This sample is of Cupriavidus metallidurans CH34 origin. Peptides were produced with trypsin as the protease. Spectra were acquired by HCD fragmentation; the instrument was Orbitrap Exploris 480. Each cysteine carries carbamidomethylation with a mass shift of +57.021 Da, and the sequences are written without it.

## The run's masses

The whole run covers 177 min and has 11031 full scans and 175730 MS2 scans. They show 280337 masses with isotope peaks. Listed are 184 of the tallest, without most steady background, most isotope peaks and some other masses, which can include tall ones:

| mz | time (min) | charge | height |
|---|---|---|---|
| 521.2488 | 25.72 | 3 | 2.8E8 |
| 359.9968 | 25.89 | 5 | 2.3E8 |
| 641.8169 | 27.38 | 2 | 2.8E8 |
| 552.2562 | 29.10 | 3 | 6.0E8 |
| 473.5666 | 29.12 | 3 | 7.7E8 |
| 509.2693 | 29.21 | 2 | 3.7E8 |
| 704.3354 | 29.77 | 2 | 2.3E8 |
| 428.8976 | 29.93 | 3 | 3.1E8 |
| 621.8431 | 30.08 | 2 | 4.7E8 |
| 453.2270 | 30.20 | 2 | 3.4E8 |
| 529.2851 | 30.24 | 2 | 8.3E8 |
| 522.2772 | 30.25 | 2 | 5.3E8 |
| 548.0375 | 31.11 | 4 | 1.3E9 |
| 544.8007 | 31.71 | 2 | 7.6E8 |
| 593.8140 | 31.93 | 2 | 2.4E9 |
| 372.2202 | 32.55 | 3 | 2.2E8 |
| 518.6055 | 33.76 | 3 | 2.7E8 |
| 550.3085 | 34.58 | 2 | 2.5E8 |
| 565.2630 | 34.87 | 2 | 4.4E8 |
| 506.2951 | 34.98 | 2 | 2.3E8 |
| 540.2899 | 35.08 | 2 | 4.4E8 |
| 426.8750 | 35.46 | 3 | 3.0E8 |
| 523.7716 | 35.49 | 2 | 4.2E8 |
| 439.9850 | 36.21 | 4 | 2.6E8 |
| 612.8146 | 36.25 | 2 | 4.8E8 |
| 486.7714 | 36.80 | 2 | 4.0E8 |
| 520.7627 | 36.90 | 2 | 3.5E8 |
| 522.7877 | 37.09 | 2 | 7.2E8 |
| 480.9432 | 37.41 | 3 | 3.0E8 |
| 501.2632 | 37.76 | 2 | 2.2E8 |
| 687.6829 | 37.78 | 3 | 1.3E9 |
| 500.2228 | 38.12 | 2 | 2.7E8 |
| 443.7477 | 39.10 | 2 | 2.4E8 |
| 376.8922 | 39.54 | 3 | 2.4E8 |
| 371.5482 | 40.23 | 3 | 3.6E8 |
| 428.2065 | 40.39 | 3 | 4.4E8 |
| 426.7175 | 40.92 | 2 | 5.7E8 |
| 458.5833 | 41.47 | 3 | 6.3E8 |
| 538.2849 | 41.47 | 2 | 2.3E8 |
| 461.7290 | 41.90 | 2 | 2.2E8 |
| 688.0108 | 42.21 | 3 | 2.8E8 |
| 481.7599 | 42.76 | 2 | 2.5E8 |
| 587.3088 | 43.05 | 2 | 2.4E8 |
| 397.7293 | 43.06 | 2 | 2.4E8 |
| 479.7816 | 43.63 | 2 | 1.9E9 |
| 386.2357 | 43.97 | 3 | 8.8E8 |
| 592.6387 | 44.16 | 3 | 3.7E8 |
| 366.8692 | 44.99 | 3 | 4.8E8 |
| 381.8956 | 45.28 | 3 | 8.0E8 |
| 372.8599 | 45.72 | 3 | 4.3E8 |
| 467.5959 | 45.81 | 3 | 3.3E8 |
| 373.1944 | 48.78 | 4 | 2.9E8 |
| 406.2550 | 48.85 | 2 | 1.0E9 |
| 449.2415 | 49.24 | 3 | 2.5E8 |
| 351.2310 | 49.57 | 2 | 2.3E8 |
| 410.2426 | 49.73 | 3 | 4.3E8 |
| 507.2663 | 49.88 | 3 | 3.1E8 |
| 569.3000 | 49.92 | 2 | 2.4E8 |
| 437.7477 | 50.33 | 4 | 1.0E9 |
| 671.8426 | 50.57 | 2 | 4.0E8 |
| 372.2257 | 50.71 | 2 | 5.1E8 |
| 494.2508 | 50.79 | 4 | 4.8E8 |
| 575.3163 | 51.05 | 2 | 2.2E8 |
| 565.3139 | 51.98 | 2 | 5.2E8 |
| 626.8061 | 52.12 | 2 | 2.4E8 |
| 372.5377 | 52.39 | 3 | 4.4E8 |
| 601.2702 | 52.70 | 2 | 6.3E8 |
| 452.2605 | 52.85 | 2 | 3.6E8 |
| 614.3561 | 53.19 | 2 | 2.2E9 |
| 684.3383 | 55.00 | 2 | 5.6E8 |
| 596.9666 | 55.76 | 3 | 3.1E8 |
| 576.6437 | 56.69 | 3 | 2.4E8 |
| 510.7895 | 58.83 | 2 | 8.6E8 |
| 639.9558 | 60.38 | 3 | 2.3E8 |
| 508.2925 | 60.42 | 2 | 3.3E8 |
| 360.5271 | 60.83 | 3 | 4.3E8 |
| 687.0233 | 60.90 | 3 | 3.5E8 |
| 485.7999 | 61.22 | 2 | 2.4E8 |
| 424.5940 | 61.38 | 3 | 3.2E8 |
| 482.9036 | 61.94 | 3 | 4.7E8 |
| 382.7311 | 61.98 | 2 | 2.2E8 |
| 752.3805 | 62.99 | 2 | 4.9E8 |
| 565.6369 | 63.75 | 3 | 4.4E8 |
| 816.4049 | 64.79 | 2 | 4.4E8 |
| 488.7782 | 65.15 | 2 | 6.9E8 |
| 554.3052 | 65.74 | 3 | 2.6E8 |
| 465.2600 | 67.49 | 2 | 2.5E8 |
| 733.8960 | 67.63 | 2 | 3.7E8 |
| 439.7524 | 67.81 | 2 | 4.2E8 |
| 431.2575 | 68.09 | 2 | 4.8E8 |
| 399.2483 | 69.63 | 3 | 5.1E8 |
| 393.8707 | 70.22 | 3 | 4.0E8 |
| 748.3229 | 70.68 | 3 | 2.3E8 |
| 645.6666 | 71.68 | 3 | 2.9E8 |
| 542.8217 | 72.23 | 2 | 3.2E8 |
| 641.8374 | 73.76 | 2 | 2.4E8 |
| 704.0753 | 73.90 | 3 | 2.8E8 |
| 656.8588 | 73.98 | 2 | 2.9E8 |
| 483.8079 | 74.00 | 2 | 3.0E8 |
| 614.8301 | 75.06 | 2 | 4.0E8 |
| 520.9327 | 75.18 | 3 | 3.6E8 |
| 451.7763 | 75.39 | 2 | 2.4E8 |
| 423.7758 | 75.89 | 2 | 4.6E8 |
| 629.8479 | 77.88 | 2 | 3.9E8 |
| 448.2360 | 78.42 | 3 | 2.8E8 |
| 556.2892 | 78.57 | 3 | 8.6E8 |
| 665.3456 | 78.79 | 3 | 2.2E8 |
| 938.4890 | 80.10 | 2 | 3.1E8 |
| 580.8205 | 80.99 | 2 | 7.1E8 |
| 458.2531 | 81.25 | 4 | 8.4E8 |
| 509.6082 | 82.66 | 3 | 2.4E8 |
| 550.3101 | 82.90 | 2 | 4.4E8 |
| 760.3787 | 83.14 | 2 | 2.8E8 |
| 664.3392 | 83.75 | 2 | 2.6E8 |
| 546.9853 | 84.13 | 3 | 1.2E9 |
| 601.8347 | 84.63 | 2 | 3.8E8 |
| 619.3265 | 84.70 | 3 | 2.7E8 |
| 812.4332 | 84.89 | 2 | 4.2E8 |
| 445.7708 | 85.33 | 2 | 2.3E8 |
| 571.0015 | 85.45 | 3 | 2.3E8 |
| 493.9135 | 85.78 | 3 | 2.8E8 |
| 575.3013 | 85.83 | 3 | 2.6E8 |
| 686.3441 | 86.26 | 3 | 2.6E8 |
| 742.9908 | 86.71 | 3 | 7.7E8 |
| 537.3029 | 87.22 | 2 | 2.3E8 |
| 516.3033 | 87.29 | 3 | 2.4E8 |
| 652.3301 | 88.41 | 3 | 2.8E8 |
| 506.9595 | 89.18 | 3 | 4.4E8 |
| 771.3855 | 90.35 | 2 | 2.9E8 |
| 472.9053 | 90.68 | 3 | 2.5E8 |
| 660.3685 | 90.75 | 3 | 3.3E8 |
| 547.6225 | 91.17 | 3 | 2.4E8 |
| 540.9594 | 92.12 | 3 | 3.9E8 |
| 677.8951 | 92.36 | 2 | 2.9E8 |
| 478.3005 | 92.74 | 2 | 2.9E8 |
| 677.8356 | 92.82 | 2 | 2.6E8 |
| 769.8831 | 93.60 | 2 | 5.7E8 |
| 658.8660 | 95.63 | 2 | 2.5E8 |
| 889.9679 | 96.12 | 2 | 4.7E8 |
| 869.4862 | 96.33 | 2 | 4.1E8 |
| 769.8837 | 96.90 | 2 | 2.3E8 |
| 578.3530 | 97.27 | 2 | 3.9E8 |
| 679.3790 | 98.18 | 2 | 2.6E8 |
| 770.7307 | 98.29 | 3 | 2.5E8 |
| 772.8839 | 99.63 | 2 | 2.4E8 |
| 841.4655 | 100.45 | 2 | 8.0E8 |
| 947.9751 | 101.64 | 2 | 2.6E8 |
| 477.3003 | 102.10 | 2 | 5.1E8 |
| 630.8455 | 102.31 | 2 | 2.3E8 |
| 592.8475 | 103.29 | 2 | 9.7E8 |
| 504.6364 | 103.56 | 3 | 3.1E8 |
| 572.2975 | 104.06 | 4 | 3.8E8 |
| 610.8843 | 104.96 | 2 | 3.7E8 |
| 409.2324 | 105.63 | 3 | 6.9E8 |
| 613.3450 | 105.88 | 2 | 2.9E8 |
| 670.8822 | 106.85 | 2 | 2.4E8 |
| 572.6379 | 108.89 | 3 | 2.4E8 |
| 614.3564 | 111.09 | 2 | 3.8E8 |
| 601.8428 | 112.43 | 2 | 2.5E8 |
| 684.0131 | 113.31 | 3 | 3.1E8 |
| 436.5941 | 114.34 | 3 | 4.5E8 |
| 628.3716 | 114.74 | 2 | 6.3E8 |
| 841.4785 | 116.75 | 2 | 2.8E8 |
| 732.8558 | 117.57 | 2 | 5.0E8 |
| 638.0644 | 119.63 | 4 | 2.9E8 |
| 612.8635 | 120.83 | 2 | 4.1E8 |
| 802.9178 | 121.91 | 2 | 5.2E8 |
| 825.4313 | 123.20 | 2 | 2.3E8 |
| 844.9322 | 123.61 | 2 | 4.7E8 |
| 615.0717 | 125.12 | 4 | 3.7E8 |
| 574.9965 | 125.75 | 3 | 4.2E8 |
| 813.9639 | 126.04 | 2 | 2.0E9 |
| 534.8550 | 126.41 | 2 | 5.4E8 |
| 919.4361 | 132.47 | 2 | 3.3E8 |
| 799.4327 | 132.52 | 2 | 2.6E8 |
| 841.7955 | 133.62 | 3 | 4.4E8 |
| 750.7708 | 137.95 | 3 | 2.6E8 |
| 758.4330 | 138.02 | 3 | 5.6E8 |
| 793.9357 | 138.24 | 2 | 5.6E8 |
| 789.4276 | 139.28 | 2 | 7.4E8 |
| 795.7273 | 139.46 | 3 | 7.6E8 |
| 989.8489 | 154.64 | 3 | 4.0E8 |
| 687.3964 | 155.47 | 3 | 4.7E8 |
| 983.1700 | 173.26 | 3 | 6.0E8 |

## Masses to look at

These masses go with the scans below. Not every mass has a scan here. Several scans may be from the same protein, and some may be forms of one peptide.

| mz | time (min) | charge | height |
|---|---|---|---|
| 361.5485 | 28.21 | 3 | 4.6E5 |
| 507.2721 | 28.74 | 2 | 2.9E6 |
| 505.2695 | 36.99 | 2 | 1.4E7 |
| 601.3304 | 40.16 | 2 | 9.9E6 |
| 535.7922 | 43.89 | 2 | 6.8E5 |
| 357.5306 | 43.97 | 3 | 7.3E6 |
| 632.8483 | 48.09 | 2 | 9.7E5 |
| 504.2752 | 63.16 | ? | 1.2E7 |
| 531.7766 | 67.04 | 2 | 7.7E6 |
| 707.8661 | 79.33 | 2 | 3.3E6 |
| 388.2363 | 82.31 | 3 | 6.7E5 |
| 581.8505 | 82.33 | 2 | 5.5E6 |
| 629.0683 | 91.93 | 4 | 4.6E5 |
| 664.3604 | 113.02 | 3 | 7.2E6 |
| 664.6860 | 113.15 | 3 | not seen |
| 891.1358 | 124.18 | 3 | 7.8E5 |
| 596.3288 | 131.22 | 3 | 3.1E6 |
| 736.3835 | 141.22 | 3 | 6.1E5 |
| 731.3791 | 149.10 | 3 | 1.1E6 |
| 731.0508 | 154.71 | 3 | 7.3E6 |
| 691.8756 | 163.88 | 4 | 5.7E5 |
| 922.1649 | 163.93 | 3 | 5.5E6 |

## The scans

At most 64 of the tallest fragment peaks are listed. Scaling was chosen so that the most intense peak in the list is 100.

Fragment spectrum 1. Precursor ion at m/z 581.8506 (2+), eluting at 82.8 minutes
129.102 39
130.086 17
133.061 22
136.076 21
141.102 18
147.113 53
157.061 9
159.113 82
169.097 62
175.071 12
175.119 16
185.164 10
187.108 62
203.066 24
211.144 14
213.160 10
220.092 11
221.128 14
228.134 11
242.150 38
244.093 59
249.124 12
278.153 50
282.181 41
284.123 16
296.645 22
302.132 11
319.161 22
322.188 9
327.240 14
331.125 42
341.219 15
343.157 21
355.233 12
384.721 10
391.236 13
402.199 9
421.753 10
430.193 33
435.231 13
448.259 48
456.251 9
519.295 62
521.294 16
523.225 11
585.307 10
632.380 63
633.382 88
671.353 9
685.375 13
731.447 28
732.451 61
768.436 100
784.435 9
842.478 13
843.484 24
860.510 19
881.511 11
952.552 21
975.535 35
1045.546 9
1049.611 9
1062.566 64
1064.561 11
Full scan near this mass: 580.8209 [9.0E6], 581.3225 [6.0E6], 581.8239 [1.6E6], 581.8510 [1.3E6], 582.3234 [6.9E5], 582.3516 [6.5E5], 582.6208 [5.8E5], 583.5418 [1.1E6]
Marked peaks: 175.119 y1 | 768.436 y7 | 384.721 y7++ | 881.511 y8 | 952.552 y9 | 1049.611 y10 | 211.144 b2 | 282.181 b3
Best hit: IPALPNAPTLR, 0.90
Protein: Extra-cytoplasmic solute receptor protein (bug, Q1LGF8)
Likely co-fragmented peptide: VSDQVIAGLMK, 2+, precursor 580.82. Ions: 147.113 y1 | 187.108 b2 | 278.153 y2 | 302.132 b3 | 391.236 y3 | 430.193 b4 | 448.259 y4 | 519.295 y5 | 632.380 y6 | 731.447 y7

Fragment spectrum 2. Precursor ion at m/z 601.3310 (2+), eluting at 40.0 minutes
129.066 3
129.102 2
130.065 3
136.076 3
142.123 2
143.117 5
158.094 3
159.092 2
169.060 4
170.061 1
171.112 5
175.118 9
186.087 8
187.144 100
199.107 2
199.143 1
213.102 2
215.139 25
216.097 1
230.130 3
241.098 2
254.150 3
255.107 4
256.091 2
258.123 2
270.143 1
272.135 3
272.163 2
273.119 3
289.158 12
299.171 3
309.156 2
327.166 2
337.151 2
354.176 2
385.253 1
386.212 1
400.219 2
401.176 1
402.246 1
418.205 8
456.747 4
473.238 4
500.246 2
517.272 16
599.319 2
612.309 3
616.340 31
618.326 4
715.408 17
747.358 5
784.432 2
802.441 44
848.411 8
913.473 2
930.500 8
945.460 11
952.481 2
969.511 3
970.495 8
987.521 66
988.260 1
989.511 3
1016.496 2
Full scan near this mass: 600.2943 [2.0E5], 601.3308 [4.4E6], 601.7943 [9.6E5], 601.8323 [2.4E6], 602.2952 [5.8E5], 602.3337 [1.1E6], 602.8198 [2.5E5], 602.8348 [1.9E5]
Marked peaks: 175.118 y1 | 418.205 y3 | 517.272 y4 | 616.340 y5 | 715.408 y6 | 802.441 y7 | 930.500 y8 | 987.521 y9 | 215.139 b2 | 272.163 b3 | 400.219 b4 | 158.094 y1-NH3 | 272.135 y2-NH3 | 401.176 y3-NH3 | 500.246 y4-NH3 | 599.319 y5-NH3 | 784.432 y7-H2O | 913.473 y8-NH3 | 456.747 y8-H2O++ | 969.511 y9-H2O | 970.495 y9-NH3 | 254.150 b3-H2O | 187.144 a2 | 143.117 LG-CO internal | 171.112 LG internal | 186.087 GQ internal | 199.143 VV internal | 216.097 QS internal | 255.107 GQS-H2O internal | 273.119 GQS internal | 299.171 LGQ internal
Best hit: TLGQSVVVENR, 0.99
Protein: Extra-cytoplasmic solute receptor protein (bug, Q1LGF8)
Likely co-fragmented peptide: WAPTETDVQR, 2+, precursor 601.79. Ions: 258.123 b2 | 402.246 y3 | 747.358 y6 | 848.411 y7 | 945.460 y8 | 1016.496 y9

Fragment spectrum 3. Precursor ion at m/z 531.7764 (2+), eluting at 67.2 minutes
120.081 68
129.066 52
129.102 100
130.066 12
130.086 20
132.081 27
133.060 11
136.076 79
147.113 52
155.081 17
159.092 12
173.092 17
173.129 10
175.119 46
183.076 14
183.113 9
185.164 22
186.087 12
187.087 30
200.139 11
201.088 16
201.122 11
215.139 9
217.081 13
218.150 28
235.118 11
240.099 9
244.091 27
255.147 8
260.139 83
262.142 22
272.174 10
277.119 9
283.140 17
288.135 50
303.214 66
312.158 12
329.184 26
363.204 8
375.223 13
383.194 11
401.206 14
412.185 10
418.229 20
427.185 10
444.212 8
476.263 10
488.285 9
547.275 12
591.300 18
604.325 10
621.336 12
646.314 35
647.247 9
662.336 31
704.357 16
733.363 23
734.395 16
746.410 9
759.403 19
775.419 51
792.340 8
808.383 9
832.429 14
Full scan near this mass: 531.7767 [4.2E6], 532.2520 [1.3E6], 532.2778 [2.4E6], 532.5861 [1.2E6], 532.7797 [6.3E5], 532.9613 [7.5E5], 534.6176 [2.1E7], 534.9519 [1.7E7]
Marked peaks: 147.113 y1 | 262.142 y2 | 375.223 y3 | 591.300 y5 | 662.336 y6 | 775.419 y7 | 288.135 b2 | 129.102 y1-H2O | 130.086 y1-NH3 | 260.139 a2 | 401.206 LASE internal | 159.092 imm W
Best hit: TWLASEIDK, 0.99
Protein: Extra-cytoplasmic solute receptor protein (bug, Q1LGF8)
Likely co-fragmented peptide: M(ox)DQQQLVEQFGPR, 3+, precursor 531.26. Ions: 175.119 y1 | 272.174 y2 | 476.263 y4 | 604.325 y5 | 647.247 b5 | 733.363 y6 | 832.429 y7

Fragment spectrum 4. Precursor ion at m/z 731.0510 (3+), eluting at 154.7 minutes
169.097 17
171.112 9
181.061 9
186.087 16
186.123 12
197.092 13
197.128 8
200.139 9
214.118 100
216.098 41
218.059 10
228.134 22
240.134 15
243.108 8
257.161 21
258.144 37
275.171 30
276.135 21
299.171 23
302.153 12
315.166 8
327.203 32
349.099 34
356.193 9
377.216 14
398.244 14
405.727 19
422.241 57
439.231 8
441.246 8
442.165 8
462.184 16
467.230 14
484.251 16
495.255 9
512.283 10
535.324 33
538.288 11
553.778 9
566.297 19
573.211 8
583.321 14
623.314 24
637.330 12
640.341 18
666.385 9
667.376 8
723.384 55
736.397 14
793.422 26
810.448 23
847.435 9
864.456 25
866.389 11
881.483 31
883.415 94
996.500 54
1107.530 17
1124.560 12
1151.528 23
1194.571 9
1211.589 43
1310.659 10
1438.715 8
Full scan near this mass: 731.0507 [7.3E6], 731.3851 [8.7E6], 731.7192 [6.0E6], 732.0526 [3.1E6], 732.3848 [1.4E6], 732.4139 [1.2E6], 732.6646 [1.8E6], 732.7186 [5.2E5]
Marked peaks: 275.171 y2 | 422.241 y3 | 535.324 y4 | 723.384 y6 | 883.415 y7 | 996.500 y8 | 1124.560 y9 | 1211.589 y10 | 1310.659 y11 | 1438.715 y13 | 214.118 b2 | 327.203 b3 | 398.244 b4 | 512.283 b5 | 583.321 b6 | 640.341 b7 | 810.448 b9 | 881.483 b10 | 257.161 y2-H2O | 258.144 y2-NH3 | 866.389 y7-NH3 | 1107.530 y9-NH3 | 1194.571 y10-NH3 | 197.092 b2-NH3 | 495.255 b5-NH3 | 566.297 b6-NH3 | 623.314 b7-NH3 | 736.397 b8-NH3 | 793.422 b9-NH3 | 864.456 b10-NH3 | 186.123 a2 | 171.112 GL internal | 186.087 AN internal | 200.139 NL-CO internal | 216.098 SQ internal | 218.059 CG internal | 228.134 NL internal | 243.108 NAG internal | 276.135 FQ internal | 299.171 NLA internal | 302.153 GML internal | 315.166 VSQ internal | 349.099 CGM internal | 356.193 NAGL internal | 462.184 LCGM internal
Best hit: VNLANAGLGAVSQLCGMLFQK, 0.99
Protein: Extra-cytoplasmic solute receptor protein (bug, Q1LGF8)

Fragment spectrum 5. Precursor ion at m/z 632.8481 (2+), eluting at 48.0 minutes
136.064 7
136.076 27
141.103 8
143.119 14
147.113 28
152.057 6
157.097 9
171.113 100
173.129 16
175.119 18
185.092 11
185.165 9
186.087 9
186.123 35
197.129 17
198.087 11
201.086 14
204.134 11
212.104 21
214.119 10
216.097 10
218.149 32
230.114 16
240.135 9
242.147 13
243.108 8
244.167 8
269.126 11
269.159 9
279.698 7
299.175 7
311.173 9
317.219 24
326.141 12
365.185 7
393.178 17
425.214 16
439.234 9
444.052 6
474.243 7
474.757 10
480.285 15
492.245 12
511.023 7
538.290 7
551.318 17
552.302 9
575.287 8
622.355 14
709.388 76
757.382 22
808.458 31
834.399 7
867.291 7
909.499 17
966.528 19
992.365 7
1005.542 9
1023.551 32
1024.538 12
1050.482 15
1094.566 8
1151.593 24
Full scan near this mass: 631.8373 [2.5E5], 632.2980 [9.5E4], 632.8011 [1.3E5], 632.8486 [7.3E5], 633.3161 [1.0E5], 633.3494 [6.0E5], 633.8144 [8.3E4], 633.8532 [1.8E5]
Marked peaks: 147.113 y1 | 218.149 y2 | 317.219 y3 | 480.285 y4 | 551.318 y5 | 622.355 y6 | 709.388 y7 | 808.458 y8 | 909.499 y9 | 966.528 y10 | 1023.551 y11 | 1094.566 y12 | 1151.593 y13 | 171.113 b2 | 242.147 b3 | 299.175 b4 | 474.757 y10-H2O++ | 1005.542 y11-H2O | 439.234 b6-H2O | 538.290 b7-H2O | 143.119 a2 | 186.087 GAG internal | 198.087 GGT-H2O internal | 212.104 SAA-H2O internal | 216.097 GGT internal | 230.114 SAA internal | 243.108 GAGG internal | 393.178 SAAY internal | 136.076 imm Y
Best hit: LGAGGTVSAAYVAK, 0.99
Protein: Extra-cytoplasmic solute receptor protein (bug, Q1LGF8)

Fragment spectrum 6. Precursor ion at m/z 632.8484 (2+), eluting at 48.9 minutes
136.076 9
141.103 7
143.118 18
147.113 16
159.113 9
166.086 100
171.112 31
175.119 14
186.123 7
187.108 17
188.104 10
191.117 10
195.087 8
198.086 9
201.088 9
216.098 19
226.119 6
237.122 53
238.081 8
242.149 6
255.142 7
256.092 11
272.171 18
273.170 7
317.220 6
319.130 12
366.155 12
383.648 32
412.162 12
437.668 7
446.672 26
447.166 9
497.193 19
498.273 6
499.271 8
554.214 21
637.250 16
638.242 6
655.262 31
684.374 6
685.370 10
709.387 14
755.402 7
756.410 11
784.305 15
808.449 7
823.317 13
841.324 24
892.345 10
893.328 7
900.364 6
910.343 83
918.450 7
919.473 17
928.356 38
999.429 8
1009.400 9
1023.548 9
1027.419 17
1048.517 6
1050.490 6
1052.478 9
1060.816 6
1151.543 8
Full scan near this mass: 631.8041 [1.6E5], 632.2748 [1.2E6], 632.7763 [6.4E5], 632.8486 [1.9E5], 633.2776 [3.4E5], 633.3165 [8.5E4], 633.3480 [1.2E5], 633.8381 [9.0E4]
Same precursor as scan 5. Recurring here: that scan's b2, b3, y1, y3, y7, y8 and y11.
Marked peaks: 147.113 y1 | 317.220 y3 | 709.387 y7 | 808.449 y8 | 1023.548 y11 | 171.112 b2 | 242.149 b3 | 143.118 a2 | 136.076 imm Y
Best hit: LGAGGTVSAAYVAK, 0.90
Protein: Extra-cytoplasmic solute receptor protein (bug, Q1LGF8)

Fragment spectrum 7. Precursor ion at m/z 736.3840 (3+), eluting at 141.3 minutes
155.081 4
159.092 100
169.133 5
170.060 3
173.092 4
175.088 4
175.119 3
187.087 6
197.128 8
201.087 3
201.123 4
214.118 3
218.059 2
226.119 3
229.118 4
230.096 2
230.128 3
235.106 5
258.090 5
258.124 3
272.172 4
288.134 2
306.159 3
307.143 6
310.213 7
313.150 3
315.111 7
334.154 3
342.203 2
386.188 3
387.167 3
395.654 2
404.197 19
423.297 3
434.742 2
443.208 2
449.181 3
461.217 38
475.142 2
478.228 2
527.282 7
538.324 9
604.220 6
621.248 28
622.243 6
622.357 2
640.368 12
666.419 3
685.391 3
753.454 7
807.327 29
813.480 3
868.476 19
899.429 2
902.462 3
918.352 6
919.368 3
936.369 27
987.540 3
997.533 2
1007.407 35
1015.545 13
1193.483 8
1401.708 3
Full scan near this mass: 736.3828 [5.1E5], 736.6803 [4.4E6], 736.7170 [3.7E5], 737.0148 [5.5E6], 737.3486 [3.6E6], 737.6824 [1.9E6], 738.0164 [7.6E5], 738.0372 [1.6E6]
Marked peaks: 899.429 y7 | 997.533 y19++ | 214.118 b2
Best hit: VNLANAGLGAVSQLCGM(ox)LFQK, 0.40
Protein: Extra-cytoplasmic solute receptor protein (bug, Q1LGF8), if the peptide is right
Likely co-fragmented peptide: SDKPVLLDFWAEWCGPCK, 3+, precursor 736.68. Ions: 307.143 y2 | 404.197 y3 | 461.217 y4 | 527.282 b5 | 621.248 y5 | 640.368 b6 | 753.454 b7 | 807.327 y6 | 868.476 b8 | 936.369 y7 | 1007.407 y8 | 1015.545 b9 | 1193.483 y9 | 1401.708 b12

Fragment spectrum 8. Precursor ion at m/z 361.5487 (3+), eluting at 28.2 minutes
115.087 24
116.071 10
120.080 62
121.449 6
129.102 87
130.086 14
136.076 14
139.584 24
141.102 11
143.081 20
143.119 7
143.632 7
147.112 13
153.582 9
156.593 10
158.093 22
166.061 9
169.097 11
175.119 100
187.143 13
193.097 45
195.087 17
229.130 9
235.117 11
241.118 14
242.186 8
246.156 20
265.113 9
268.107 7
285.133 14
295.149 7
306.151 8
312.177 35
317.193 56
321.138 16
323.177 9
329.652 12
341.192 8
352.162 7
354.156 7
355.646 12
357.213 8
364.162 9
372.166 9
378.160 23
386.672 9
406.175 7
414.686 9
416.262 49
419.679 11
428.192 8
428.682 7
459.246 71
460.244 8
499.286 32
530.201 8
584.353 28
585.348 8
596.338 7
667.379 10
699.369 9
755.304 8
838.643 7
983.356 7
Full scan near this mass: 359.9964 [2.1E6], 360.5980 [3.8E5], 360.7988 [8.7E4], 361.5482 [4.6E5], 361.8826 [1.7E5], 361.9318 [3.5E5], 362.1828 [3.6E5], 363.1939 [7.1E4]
Marked peaks: 175.119 y1 | 246.156 y2 | 317.193 y3 | 416.262 y4 | 584.353 y6 | 143.081 b2 | 499.286 b5 | 596.338 b6 | 667.379 b7 | 158.093 y1-NH3 | 229.130 y2-NH3 | 341.192 y7-H2O++ | 115.087 a2 | 357.213 LKD internal
Best hit: AALKDPAVAAR, 0.99
Protein: Extra-cytoplasmic solute receptor protein (bug, Q1LGF8)

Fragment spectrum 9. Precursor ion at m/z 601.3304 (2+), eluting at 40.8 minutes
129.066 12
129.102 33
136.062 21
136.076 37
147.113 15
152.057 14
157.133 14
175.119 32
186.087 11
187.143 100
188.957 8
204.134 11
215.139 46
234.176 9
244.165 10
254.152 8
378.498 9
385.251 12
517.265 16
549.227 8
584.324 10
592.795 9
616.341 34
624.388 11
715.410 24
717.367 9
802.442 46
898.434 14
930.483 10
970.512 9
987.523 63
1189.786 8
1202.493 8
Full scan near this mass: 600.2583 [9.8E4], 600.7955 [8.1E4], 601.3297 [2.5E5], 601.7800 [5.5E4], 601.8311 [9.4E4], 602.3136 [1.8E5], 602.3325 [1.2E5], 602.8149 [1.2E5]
Same precursor as scan 2. Shared peaks include scan 2's b2, y1, y5, y6, y7 and y9.
Marked peaks: 175.119 y1 | 616.341 y5 | 715.410 y6 | 802.442 y7 | 987.523 y9 | 215.139 b2 | 254.152 b3-H2O | 187.143 a2 | 244.165 a3 | 186.087 GQ internal
Best hit: TLGQSVVVENR, 0.99
Protein: Extra-cytoplasmic solute receptor protein (bug, Q1LGF8)

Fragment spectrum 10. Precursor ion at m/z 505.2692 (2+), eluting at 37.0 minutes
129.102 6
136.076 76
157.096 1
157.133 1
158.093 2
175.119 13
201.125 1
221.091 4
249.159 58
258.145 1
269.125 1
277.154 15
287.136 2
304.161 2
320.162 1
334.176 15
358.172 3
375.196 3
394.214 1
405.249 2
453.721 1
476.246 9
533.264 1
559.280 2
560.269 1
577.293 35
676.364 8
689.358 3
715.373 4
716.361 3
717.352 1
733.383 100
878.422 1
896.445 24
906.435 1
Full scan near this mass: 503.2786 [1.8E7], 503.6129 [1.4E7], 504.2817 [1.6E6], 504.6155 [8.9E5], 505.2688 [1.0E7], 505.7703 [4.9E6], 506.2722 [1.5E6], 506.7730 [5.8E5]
Marked peaks: 175.119 y1 | 304.161 y2 | 375.196 y3 | 476.246 y4 | 577.293 y5 | 676.364 y6 | 733.383 y7 | 896.445 y8 | 277.154 b2 | 334.176 b3 | 158.093 y1-NH3 | 287.136 y2-NH3 | 358.172 y3-NH3 | 559.280 y5-H2O | 560.269 y5-NH3 | 715.373 y7-H2O | 716.361 y7-NH3 | 249.159 a2 | 129.102 GV-CO internal | 157.096 GV internal | 201.125 VT internal | 221.091 YG internal | 258.145 GVT internal | 320.162 YGV internal | 136.076 imm Y
Best hit: LYGVTTAER, 0.99
Protein: Extra-cytoplasmic solute receptor protein (bug, Q1LGF8)

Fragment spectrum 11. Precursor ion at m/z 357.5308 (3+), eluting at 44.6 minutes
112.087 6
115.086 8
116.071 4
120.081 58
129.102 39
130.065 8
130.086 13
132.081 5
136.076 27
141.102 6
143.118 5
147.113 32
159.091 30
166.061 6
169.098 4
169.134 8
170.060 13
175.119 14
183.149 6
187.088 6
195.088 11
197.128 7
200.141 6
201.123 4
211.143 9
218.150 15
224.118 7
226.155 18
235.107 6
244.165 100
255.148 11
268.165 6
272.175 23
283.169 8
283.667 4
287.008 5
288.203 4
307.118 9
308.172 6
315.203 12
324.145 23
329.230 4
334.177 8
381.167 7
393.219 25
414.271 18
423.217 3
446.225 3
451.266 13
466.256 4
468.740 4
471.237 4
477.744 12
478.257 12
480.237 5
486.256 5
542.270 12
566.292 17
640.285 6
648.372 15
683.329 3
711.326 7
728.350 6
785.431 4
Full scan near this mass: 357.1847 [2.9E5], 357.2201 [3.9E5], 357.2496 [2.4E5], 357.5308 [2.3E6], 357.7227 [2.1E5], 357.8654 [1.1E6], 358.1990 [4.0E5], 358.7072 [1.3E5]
Marked peaks: 147.113 y1 | 244.165 y2 | 315.203 y3 | 648.372 y6 | 785.431 y7 | 393.219 y7++ | 486.256 y8++ | 423.217 b3 | 480.237 b4 | 129.102 y1-H2O | 130.086 y1-NH3 | 226.155 y2-H2O | 477.744 y8-NH3++ | 308.172 HGI internal | 334.177 GIY internal | 381.167 WHG internal | 471.237 HGIY internal | 136.076 imm Y | 159.091 imm W
Best hit: VWHGIYAPK, 0.99
Protein: Extra-cytoplasmic solute receptor protein (bug, Q1LGF8)

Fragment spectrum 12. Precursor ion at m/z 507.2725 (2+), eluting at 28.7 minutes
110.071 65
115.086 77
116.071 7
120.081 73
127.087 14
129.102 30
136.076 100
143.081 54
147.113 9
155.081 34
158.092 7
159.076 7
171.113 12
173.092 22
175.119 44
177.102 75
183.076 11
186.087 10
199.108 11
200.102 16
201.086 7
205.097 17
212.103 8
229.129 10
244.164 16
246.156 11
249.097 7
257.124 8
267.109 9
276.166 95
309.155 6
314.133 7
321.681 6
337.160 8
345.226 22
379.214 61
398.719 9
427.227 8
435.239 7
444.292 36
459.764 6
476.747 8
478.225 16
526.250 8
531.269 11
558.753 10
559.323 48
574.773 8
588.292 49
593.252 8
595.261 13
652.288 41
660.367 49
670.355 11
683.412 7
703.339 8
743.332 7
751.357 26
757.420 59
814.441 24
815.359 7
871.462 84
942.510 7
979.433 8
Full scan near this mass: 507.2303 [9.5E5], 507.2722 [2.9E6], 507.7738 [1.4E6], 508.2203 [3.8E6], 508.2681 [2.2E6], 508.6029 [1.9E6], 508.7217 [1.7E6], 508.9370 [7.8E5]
Marked peaks: 175.119 y1 | 246.156 y2 | 345.226 y3 | 444.292 y4 | 559.323 y5 | 660.367 y6 | 757.420 y7 | 379.214 y7++ | 814.441 y8 | 871.462 y9 | 143.081 b2 | 200.102 b3 | 257.124 b4 | 158.092 y1-NH3 | 229.129 y2-NH3 | 321.681 y6-H2O++ | 398.719 y8-H2O++ | 427.227 y9-H2O++ | 115.086 a2 | 127.087 GP-CO internal | 155.081 GP internal | 171.113 VA internal | 186.087 AGG internal | 199.108 PT internal | 212.103 GGP internal | 314.133 PTD internal
Best hit: AAGGPTDVVAR, 0.99
Protein: Extra-cytoplasmic solute receptor protein (bug, Q1LGF8)

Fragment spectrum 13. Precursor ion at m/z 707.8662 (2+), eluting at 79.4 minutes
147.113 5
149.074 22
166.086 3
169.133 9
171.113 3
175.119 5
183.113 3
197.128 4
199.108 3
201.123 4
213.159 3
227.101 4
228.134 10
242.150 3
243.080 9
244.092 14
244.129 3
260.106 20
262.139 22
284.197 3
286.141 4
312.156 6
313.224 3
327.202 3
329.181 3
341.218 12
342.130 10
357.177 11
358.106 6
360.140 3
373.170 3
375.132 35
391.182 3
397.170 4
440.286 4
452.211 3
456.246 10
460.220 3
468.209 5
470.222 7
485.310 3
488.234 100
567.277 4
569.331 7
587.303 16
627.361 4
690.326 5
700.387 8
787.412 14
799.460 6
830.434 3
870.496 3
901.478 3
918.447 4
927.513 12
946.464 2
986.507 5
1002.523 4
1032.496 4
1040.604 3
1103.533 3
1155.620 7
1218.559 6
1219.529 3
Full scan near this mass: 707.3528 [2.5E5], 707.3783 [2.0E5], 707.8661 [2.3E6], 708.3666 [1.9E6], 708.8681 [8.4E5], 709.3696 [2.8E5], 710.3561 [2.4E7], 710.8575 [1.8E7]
Marked peaks: 147.113 y1 | 262.139 y2 | 391.182 y3 | 488.234 y4 | 587.303 y5 | 700.387 y6 | 799.460 y7 | 870.496 y8 | 1040.604 y10 | 1155.620 y11 | 260.106 b2 | 375.132 b3 | 244.129 y2-H2O | 373.170 y3-H2O | 470.222 y4-H2O | 243.080 b2-NH3 | 358.106 b3-NH3 | 169.133 VP-CO internal | 171.113 LG internal | 197.128 VP internal | 199.108 PE-CO internal | 213.159 VI internal | 227.101 PE internal | 228.134 GAV internal | 242.150 LGA internal | 244.092 QD internal | 284.197 AVI internal | 286.141 DLG internal | 341.218 LGAV internal | 342.130 PED internal | 357.177 QDL internal
Best hit: MQDLGAVIVPEDK, 0.99
Protein: Extra-cytoplasmic solute receptor protein (bug, Q1LGF8)

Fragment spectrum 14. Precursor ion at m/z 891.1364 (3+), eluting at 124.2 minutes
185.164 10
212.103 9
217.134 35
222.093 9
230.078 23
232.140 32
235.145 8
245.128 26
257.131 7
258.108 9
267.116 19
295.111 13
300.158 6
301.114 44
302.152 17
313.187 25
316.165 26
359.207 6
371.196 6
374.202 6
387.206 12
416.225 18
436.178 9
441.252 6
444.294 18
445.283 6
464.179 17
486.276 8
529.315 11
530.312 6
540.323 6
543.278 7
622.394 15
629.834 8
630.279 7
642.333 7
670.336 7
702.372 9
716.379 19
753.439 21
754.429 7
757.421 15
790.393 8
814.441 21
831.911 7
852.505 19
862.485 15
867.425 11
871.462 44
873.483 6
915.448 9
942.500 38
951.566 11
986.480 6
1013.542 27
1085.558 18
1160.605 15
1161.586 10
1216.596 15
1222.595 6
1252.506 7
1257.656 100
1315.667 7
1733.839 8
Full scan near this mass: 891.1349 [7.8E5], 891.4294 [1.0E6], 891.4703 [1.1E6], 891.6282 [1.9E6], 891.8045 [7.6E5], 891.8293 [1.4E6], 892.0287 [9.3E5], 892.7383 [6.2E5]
Against scan 12, this peptide measures about 1657.86 Da heavier. Shared peaks include scan 12's y4, y7, y8 and y9.
Marked peaks: 444.294 y4 | 757.421 y7 | 814.441 y8 | 871.462 y9 | 942.500 y10 | 1013.542 y11 | 1160.605 y12 | 1257.656 y13 | 230.078 b2 | 301.114 b3 | 464.179 b4 | 986.480 b9 | 1085.558 b10 | 543.278 b10++ | 1216.596 b11 | 1315.667 b12 | 212.103 GGP internal | 217.134 PF-CO internal | 245.128 PF internal | 313.187 PSK internal | 316.165 PFA internal | 387.206 PFAA internal | 441.252 PIVM internal | 540.323 PIVMV internal | 622.394 PSKPIV internal
Best hit: NDAYPSKPIVMVVPFAAGGPTDVVAR, 0.99
Protein: Extra-cytoplasmic solute receptor protein (bug, Q1LGF8)

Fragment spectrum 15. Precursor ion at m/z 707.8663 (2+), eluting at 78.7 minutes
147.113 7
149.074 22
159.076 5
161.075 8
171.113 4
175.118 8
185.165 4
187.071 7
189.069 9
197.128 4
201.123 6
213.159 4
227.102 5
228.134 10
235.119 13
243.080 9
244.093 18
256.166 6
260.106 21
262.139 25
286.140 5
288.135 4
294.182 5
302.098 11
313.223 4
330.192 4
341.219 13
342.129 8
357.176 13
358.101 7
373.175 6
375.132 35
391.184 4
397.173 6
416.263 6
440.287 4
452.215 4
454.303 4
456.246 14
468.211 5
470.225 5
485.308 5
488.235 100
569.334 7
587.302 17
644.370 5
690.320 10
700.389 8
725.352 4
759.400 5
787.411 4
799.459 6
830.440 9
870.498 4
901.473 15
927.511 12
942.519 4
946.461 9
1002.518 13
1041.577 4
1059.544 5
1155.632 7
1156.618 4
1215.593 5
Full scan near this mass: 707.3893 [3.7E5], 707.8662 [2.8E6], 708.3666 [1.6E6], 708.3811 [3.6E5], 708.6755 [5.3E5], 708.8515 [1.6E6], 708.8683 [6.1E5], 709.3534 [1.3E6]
The same precursor as scan 13. Recurring here: that scan's y2, y3, y4, y5, y6, y7, y8 and y11.
Marked peaks: 147.113 y1 | 262.139 y2 | 391.184 y3 | 488.235 y4 | 587.302 y5 | 700.389 y6 | 799.459 y7 | 870.498 y8 | 1155.632 y11 | 260.106 b2 | 375.132 b3 | 927.511 b9 | 373.175 y3-H2O | 470.225 y4-H2O | 243.080 b2-NH3 | 358.101 b3-NH3 | 171.113 LG internal | 185.165 VI-CO internal | 197.128 VP internal | 213.159 VI internal | 227.102 PE internal | 228.134 GAV internal | 244.093 QD internal | 286.140 DLG internal | 341.219 LGAV internal | 342.129 PED internal | 357.176 QDL internal
Best hit: MQDLGAVIVPEDK, 0.99
Protein: Extra-cytoplasmic solute receptor protein (bug, Q1LGF8)

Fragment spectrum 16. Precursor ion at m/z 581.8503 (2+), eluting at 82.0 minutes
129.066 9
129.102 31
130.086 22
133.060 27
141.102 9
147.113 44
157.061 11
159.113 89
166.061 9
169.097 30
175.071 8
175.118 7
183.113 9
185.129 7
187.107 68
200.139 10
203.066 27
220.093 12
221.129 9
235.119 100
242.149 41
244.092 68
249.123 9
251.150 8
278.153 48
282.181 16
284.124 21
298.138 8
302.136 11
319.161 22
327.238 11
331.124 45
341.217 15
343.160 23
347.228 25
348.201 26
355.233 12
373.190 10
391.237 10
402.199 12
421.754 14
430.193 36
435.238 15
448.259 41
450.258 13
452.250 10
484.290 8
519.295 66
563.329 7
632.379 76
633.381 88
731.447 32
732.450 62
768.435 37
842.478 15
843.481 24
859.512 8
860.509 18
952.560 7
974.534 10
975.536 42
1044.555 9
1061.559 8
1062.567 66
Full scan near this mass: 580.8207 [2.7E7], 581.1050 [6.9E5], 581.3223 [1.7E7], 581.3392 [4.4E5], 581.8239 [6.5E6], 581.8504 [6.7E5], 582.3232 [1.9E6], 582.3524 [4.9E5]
The same precursor as scan 1. Recurring here: that scan's b3, y1, y7 and y9.
Marked peaks: 175.118 y1 | 768.435 y7 | 952.560 y9 | 282.181 b3
Best hit: IPALPNAPTLR, 0.90
Protein: Extra-cytoplasmic solute receptor protein (bug, Q1LGF8)
Likely co-fragmented peptide: VSDQVIAGLMK, 2+, precursor 580.82. Ions: 147.113 y1 | 187.107 b2 | 278.153 y2 | 302.136 b3 | 391.237 y3 | 430.193 b4 | 448.259 y4 | 519.295 y5 | 632.379 y6 | 731.447 y7 | 859.512 y8 | 974.534 y9 | 1061.559 y10

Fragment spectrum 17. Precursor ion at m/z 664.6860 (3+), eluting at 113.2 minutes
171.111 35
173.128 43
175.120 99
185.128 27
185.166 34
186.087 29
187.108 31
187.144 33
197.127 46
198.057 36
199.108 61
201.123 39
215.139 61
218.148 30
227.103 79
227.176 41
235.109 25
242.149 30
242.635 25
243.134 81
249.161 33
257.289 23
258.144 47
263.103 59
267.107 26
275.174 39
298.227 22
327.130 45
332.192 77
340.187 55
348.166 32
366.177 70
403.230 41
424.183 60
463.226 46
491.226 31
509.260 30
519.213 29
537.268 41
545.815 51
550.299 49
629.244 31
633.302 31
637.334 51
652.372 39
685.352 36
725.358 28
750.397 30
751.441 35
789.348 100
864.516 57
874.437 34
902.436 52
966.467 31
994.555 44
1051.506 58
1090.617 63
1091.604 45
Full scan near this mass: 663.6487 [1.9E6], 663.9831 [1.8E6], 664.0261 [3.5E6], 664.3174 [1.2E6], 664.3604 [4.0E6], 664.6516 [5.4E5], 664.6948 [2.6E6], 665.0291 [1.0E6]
Marked peaks: 275.174 y2 | 652.372 y5 | 751.441 y6 | 864.516 y7 | 1090.617 y9 | 545.815 y9++ | 366.177 b3 | 463.226 b4 | 789.348 b7 | 902.436 b8 | 258.144 y2-NH3 | 348.166 b3-H2O | 874.437 a8 | 327.130 PNN(deam) internal | 340.187 LPE internal | 424.183 PPNN(deam) internal | 537.268 PPNN(deam)L internal
Best hit: HDLPPNN(deam)LPELVTYIQK, 0.55 / HDLPPN(deam)NLPELVTYIQK, 0.25
Protein: Extra-cytoplasmic solute receptor protein (bug, Q1LGF8), if the peptide is right

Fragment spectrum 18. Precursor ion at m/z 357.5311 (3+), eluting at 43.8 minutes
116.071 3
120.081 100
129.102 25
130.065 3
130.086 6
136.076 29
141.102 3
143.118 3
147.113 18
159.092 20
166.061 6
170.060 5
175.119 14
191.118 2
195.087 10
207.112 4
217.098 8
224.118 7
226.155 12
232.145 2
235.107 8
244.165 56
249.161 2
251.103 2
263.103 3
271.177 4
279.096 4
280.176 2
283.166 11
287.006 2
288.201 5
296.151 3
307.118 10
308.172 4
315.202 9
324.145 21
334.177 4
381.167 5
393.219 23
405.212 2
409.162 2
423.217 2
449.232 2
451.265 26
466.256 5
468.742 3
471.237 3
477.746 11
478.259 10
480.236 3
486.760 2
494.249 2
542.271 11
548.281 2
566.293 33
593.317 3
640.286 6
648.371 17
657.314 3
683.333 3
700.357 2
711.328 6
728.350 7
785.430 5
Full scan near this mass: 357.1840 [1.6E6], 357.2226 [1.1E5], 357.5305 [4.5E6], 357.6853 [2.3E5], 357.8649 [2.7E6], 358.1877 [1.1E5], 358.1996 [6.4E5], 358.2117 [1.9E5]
The same precursor as scan 11. The peaks in common include that scan's b3, b4, y1, y2, y3, y6, y7 and y7++.
Marked peaks: 147.113 y1 | 244.165 y2 | 315.202 y3 | 648.371 y6 | 785.430 y7 | 393.219 y7++ | 423.217 b3 | 480.236 b4 | 593.317 b5 | 129.102 y1-H2O | 130.086 y1-NH3 | 226.155 y2-H2O | 477.746 y8-NH3++ | 405.212 b7-H2O++ | 308.172 HGI internal | 334.177 GIY internal | 381.167 WHG internal | 471.237 HGIY internal | 494.249 WHGI internal | 136.076 imm Y | 159.092 imm W
Best hit: VWHGIYAPK, 0.99
Protein: Extra-cytoplasmic solute receptor protein (bug, Q1LGF8)

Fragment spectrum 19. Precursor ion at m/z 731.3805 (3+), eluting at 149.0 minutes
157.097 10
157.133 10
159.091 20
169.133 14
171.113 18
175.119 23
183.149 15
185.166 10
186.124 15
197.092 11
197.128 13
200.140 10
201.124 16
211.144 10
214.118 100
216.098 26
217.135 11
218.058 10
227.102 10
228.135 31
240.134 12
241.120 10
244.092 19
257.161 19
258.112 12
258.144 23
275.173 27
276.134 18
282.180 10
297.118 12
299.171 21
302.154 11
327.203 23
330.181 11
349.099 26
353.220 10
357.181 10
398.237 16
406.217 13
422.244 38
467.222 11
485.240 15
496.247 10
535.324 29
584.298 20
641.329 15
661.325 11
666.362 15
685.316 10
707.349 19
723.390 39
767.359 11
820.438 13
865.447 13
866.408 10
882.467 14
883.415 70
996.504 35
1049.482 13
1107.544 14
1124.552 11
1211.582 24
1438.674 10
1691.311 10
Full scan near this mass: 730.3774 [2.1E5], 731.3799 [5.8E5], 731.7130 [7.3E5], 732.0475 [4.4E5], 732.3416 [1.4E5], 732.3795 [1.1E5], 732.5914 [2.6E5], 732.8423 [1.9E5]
Against scan 4, the neutral mass is about 0.99 Da heavier. The peaks in common include that scan's y2, y3, y4, y6, y7, y8, y9 and y10. Moved by the same mass: scan 4's b6 to 584.298, b7 to 641.329, b10 to 882.467.
Marked peaks: 275.173 y2 | 422.244 y3 | 535.324 y4 | 666.362 y5 | 723.390 y6 | 883.415 y7 | 996.504 y8 | 1124.552 y9 | 1211.582 y10 | 214.118 b2 | 327.203 b3 | 398.237 b4 | 584.298 b6 | 641.329 b7 | 882.467 b10 | 257.161 y2-H2O | 258.144 y2-NH3 | 1107.544 y9-NH3 | 197.092 b2-NH3 | 496.247 b5-NH3 | 865.447 b10-NH3 | 186.124 a2 | 171.113 GL internal | 200.140 NL-CO internal | 216.098 SQ internal | 218.058 CG internal | 228.135 NL internal | 244.092 N(deam)AG internal | 276.134 FQ internal | 299.171 NLA internal | 302.154 GML internal | 349.099 CGM internal
Best hit: VNLAN(deam)AGLGAVSQLCGMLFQK, 0.95
Protein: Extra-cytoplasmic solute receptor protein (bug, Q1LGF8)

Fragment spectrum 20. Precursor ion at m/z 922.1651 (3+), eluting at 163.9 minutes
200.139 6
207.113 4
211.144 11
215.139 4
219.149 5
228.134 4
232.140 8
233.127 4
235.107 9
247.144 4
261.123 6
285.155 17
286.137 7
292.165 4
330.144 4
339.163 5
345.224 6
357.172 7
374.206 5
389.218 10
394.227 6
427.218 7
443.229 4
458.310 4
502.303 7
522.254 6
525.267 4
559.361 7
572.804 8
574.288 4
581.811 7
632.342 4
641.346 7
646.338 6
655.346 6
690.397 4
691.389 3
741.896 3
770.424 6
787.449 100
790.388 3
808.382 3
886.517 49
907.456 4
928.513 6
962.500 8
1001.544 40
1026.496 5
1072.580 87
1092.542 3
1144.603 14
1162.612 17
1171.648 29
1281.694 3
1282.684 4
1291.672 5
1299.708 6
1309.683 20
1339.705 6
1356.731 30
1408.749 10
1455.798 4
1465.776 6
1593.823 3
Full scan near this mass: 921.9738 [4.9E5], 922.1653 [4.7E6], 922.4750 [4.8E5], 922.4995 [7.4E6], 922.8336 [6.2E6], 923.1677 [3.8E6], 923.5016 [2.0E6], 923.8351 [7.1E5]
Marked peaks: 232.140 y2 | 345.224 y3 | 458.310 y4 | 559.361 y5 | 690.397 y6 | 787.449 y7 | 394.227 y7++ | 886.517 y8 | 1001.544 y9 | 1072.580 y10 | 1171.648 y11 | 1299.708 y12 | 1356.731 y13 | 1455.798 y14 | 211.144 b2 | 374.206 b3 | 502.303 b4 | 928.513 b8 | 1162.612 b10 | 581.811 b10++ | 1309.683 b11 | 655.346 b11++ | 1408.749 b12 | 1465.776 b13 | 1593.823 b14 | 770.424 y7-NH3 | 1281.694 y12-H2O | 1282.684 y12-NH3 | 641.346 y12-H2O++ | 1339.705 y13-NH3 | 1144.603 b10-H2O | 572.804 b10-H2O++ | 1291.672 b11-H2O | 646.338 b11-H2O++ | 200.139 QV-CO internal | 207.113 FS-CO internal | 215.139 LT internal | 219.149 FV-CO internal | 228.134 QV internal | 233.127 PY-CO internal | 235.107 FS internal | 247.144 FV internal | 261.123 PY internal | 285.155 VGQ internal | 286.137 VAD internal | 292.165 YK internal | 389.218 PYK internal | 427.218 PLTD internal | 443.229 PMTL internal | 574.288 PLTDF internal
Best hit: LPYKPLTDFSFVGQVADVPMTLLGR, 0.99
Protein: Extra-cytoplasmic solute receptor protein (bug, Q1LGF8)

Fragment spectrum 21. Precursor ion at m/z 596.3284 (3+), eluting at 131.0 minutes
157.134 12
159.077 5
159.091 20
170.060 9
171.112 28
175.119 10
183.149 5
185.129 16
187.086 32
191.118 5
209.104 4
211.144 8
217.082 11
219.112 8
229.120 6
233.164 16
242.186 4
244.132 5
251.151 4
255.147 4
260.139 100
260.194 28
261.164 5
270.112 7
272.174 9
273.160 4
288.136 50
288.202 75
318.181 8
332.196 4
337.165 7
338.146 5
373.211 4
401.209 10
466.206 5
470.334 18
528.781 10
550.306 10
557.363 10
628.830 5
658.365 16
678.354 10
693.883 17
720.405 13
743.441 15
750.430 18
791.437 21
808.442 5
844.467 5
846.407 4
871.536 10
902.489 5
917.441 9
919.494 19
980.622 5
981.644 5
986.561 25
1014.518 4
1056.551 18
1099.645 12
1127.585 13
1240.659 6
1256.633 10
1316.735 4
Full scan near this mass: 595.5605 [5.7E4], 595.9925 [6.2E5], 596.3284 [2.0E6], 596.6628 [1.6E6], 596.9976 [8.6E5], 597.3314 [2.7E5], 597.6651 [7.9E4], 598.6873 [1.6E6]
Against scan 3, the neutral mass is about 724.43 Da heavier. Shared peaks include scan 3's b2. Moved by the same mass: scan 3's y1 to 871.536 (y7 here), y2 to 986.561 (y8 here), y3 to 1099.645 (y9 here).
Marked peaks: 260.194 y2 | 470.334 y4 | 557.363 y5 | 743.441 y6 | 871.536 y7 | 986.561 y8 | 1099.645 y9 | 658.365 y11++ | 693.883 y12++ | 750.430 y13++ | 288.136 b2 | 242.186 y2-H2O | 260.139 a2 | 159.091 imm W
Best hit: TWLASEIDKWSPIIK, 0.99
Protein: Extra-cytoplasmic solute receptor protein (bug, Q1LGF8)

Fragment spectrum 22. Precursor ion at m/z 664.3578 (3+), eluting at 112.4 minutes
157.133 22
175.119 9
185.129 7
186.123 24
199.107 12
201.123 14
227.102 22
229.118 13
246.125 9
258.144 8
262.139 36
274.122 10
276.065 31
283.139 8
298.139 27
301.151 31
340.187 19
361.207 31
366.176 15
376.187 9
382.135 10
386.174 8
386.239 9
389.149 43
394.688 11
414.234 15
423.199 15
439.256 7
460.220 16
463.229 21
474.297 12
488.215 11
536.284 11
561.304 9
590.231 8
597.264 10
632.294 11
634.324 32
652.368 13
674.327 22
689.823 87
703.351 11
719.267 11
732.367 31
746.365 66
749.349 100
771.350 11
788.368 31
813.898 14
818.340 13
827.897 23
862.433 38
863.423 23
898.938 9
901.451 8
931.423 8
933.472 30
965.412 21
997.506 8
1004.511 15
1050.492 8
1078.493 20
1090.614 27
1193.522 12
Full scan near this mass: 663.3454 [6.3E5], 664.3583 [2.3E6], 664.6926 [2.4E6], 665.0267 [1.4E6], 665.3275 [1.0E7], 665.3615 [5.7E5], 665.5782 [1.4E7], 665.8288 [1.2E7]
Marked peaks: 652.368 y5 | 1090.614 y9 | 366.176 b3 | 463.229 b4 | 674.327 b6 | 788.368 b7 | 394.688 b7++ | 901.451 b8 | 258.144 y2-NH3 | 386.174 b7-NH3++
Best hit: HDLPPNNLPELVTYIQK, 0.90
Protein: Extra-cytoplasmic solute receptor protein (bug, Q1LGF8)

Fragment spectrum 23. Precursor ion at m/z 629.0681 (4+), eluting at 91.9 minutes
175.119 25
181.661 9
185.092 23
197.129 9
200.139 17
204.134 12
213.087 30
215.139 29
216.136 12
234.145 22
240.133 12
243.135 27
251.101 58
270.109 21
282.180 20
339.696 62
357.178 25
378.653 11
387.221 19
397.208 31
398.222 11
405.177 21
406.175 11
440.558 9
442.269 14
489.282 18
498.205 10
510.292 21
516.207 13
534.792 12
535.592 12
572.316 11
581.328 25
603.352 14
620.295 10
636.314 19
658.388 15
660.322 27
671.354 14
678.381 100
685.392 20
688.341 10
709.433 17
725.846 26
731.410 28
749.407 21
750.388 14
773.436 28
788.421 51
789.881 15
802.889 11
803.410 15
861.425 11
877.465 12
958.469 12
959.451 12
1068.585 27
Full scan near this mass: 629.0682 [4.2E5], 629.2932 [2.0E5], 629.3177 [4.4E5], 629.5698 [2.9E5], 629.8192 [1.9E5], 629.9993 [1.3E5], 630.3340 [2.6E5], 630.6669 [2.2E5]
Marked peaks: 234.145 y2 | 397.208 y3 | 510.292 y4 | 581.328 y5 | 678.381 y6 | 339.696 y6++ | 240.133 b3 | 216.136 y2-H2O | 731.410 y7-H2O | 270.109 PDG internal | 282.180 PAL internal
Best hit: AAPDGYTILIHHN(deam)GMATAPALYSK, 0.90
Protein: Extra-cytoplasmic solute receptor protein (bug, Q1LGF8)

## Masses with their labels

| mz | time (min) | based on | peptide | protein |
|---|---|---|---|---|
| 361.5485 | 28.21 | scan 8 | AALKDPAVAAR | bug |
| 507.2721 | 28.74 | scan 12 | AAGGPTDVVAR | bug |
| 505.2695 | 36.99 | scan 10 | LYGVTTAER | bug |
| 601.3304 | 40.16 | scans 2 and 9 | TLGQSVVVENR | bug |
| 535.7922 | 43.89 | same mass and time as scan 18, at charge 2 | VWHGIYAPK | bug |
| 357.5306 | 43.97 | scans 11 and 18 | VWHGIYAPK | bug |
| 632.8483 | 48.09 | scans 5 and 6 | LGAGGTVSAAYVAK | bug |
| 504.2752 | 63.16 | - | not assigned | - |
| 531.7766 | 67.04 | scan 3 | TWLASEIDK | bug |
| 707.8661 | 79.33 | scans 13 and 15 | MQDLGAVIVPEDK | bug |
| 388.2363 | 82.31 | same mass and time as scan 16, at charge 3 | IPALPNAPTLR | bug |
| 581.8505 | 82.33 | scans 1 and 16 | IPALPNAPTLR | bug |
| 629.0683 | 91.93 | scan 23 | AAPDGYTILIHHN(deam)GMATAPALYSK | bug |
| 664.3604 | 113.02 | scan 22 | HDLPPNNLPELVTYIQK | bug |
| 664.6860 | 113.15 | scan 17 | HDLPPNN(deam)LPELVTYIQK (uncertain) | bug, if the peptide is right |
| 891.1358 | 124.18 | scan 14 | NDAYPSKPIVMVVPFAAGGPTDVVAR | bug |
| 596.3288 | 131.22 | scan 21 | TWLASEIDKWSPIIK | bug |
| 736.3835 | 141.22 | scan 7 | VNLANAGLGAVSQLCGM(ox)LFQK (only a guess) | bug, if the peptide is right |
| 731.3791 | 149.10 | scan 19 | VNLAN(deam)AGLGAVSQLCGMLFQK | bug |
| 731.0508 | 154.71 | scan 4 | VNLANAGLGAVSQLCGMLFQK | bug |
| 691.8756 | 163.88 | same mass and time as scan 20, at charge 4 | LPYKPLTDFSFVGQVADVPMTLLGR | bug |
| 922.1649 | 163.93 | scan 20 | LPYKPLTDFSFVGQVADVPMTLLGR | bug |

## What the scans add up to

- Scans 1, 2, 3, 4, 5, 6, 8, 9, 10, 11, 12, 13, 14, 15, 16, 18, 19, 20, 21, 22 and 23: 15 peptides of Extra-cytoplasmic solute receptor protein (bug, Q1LGF8). These scans cover residues 96-121, 130-220, 225-245, 292-311, 322-330, 346-369 and 377-391 of its 398 residues. Scans 7 and 17 may belong here too.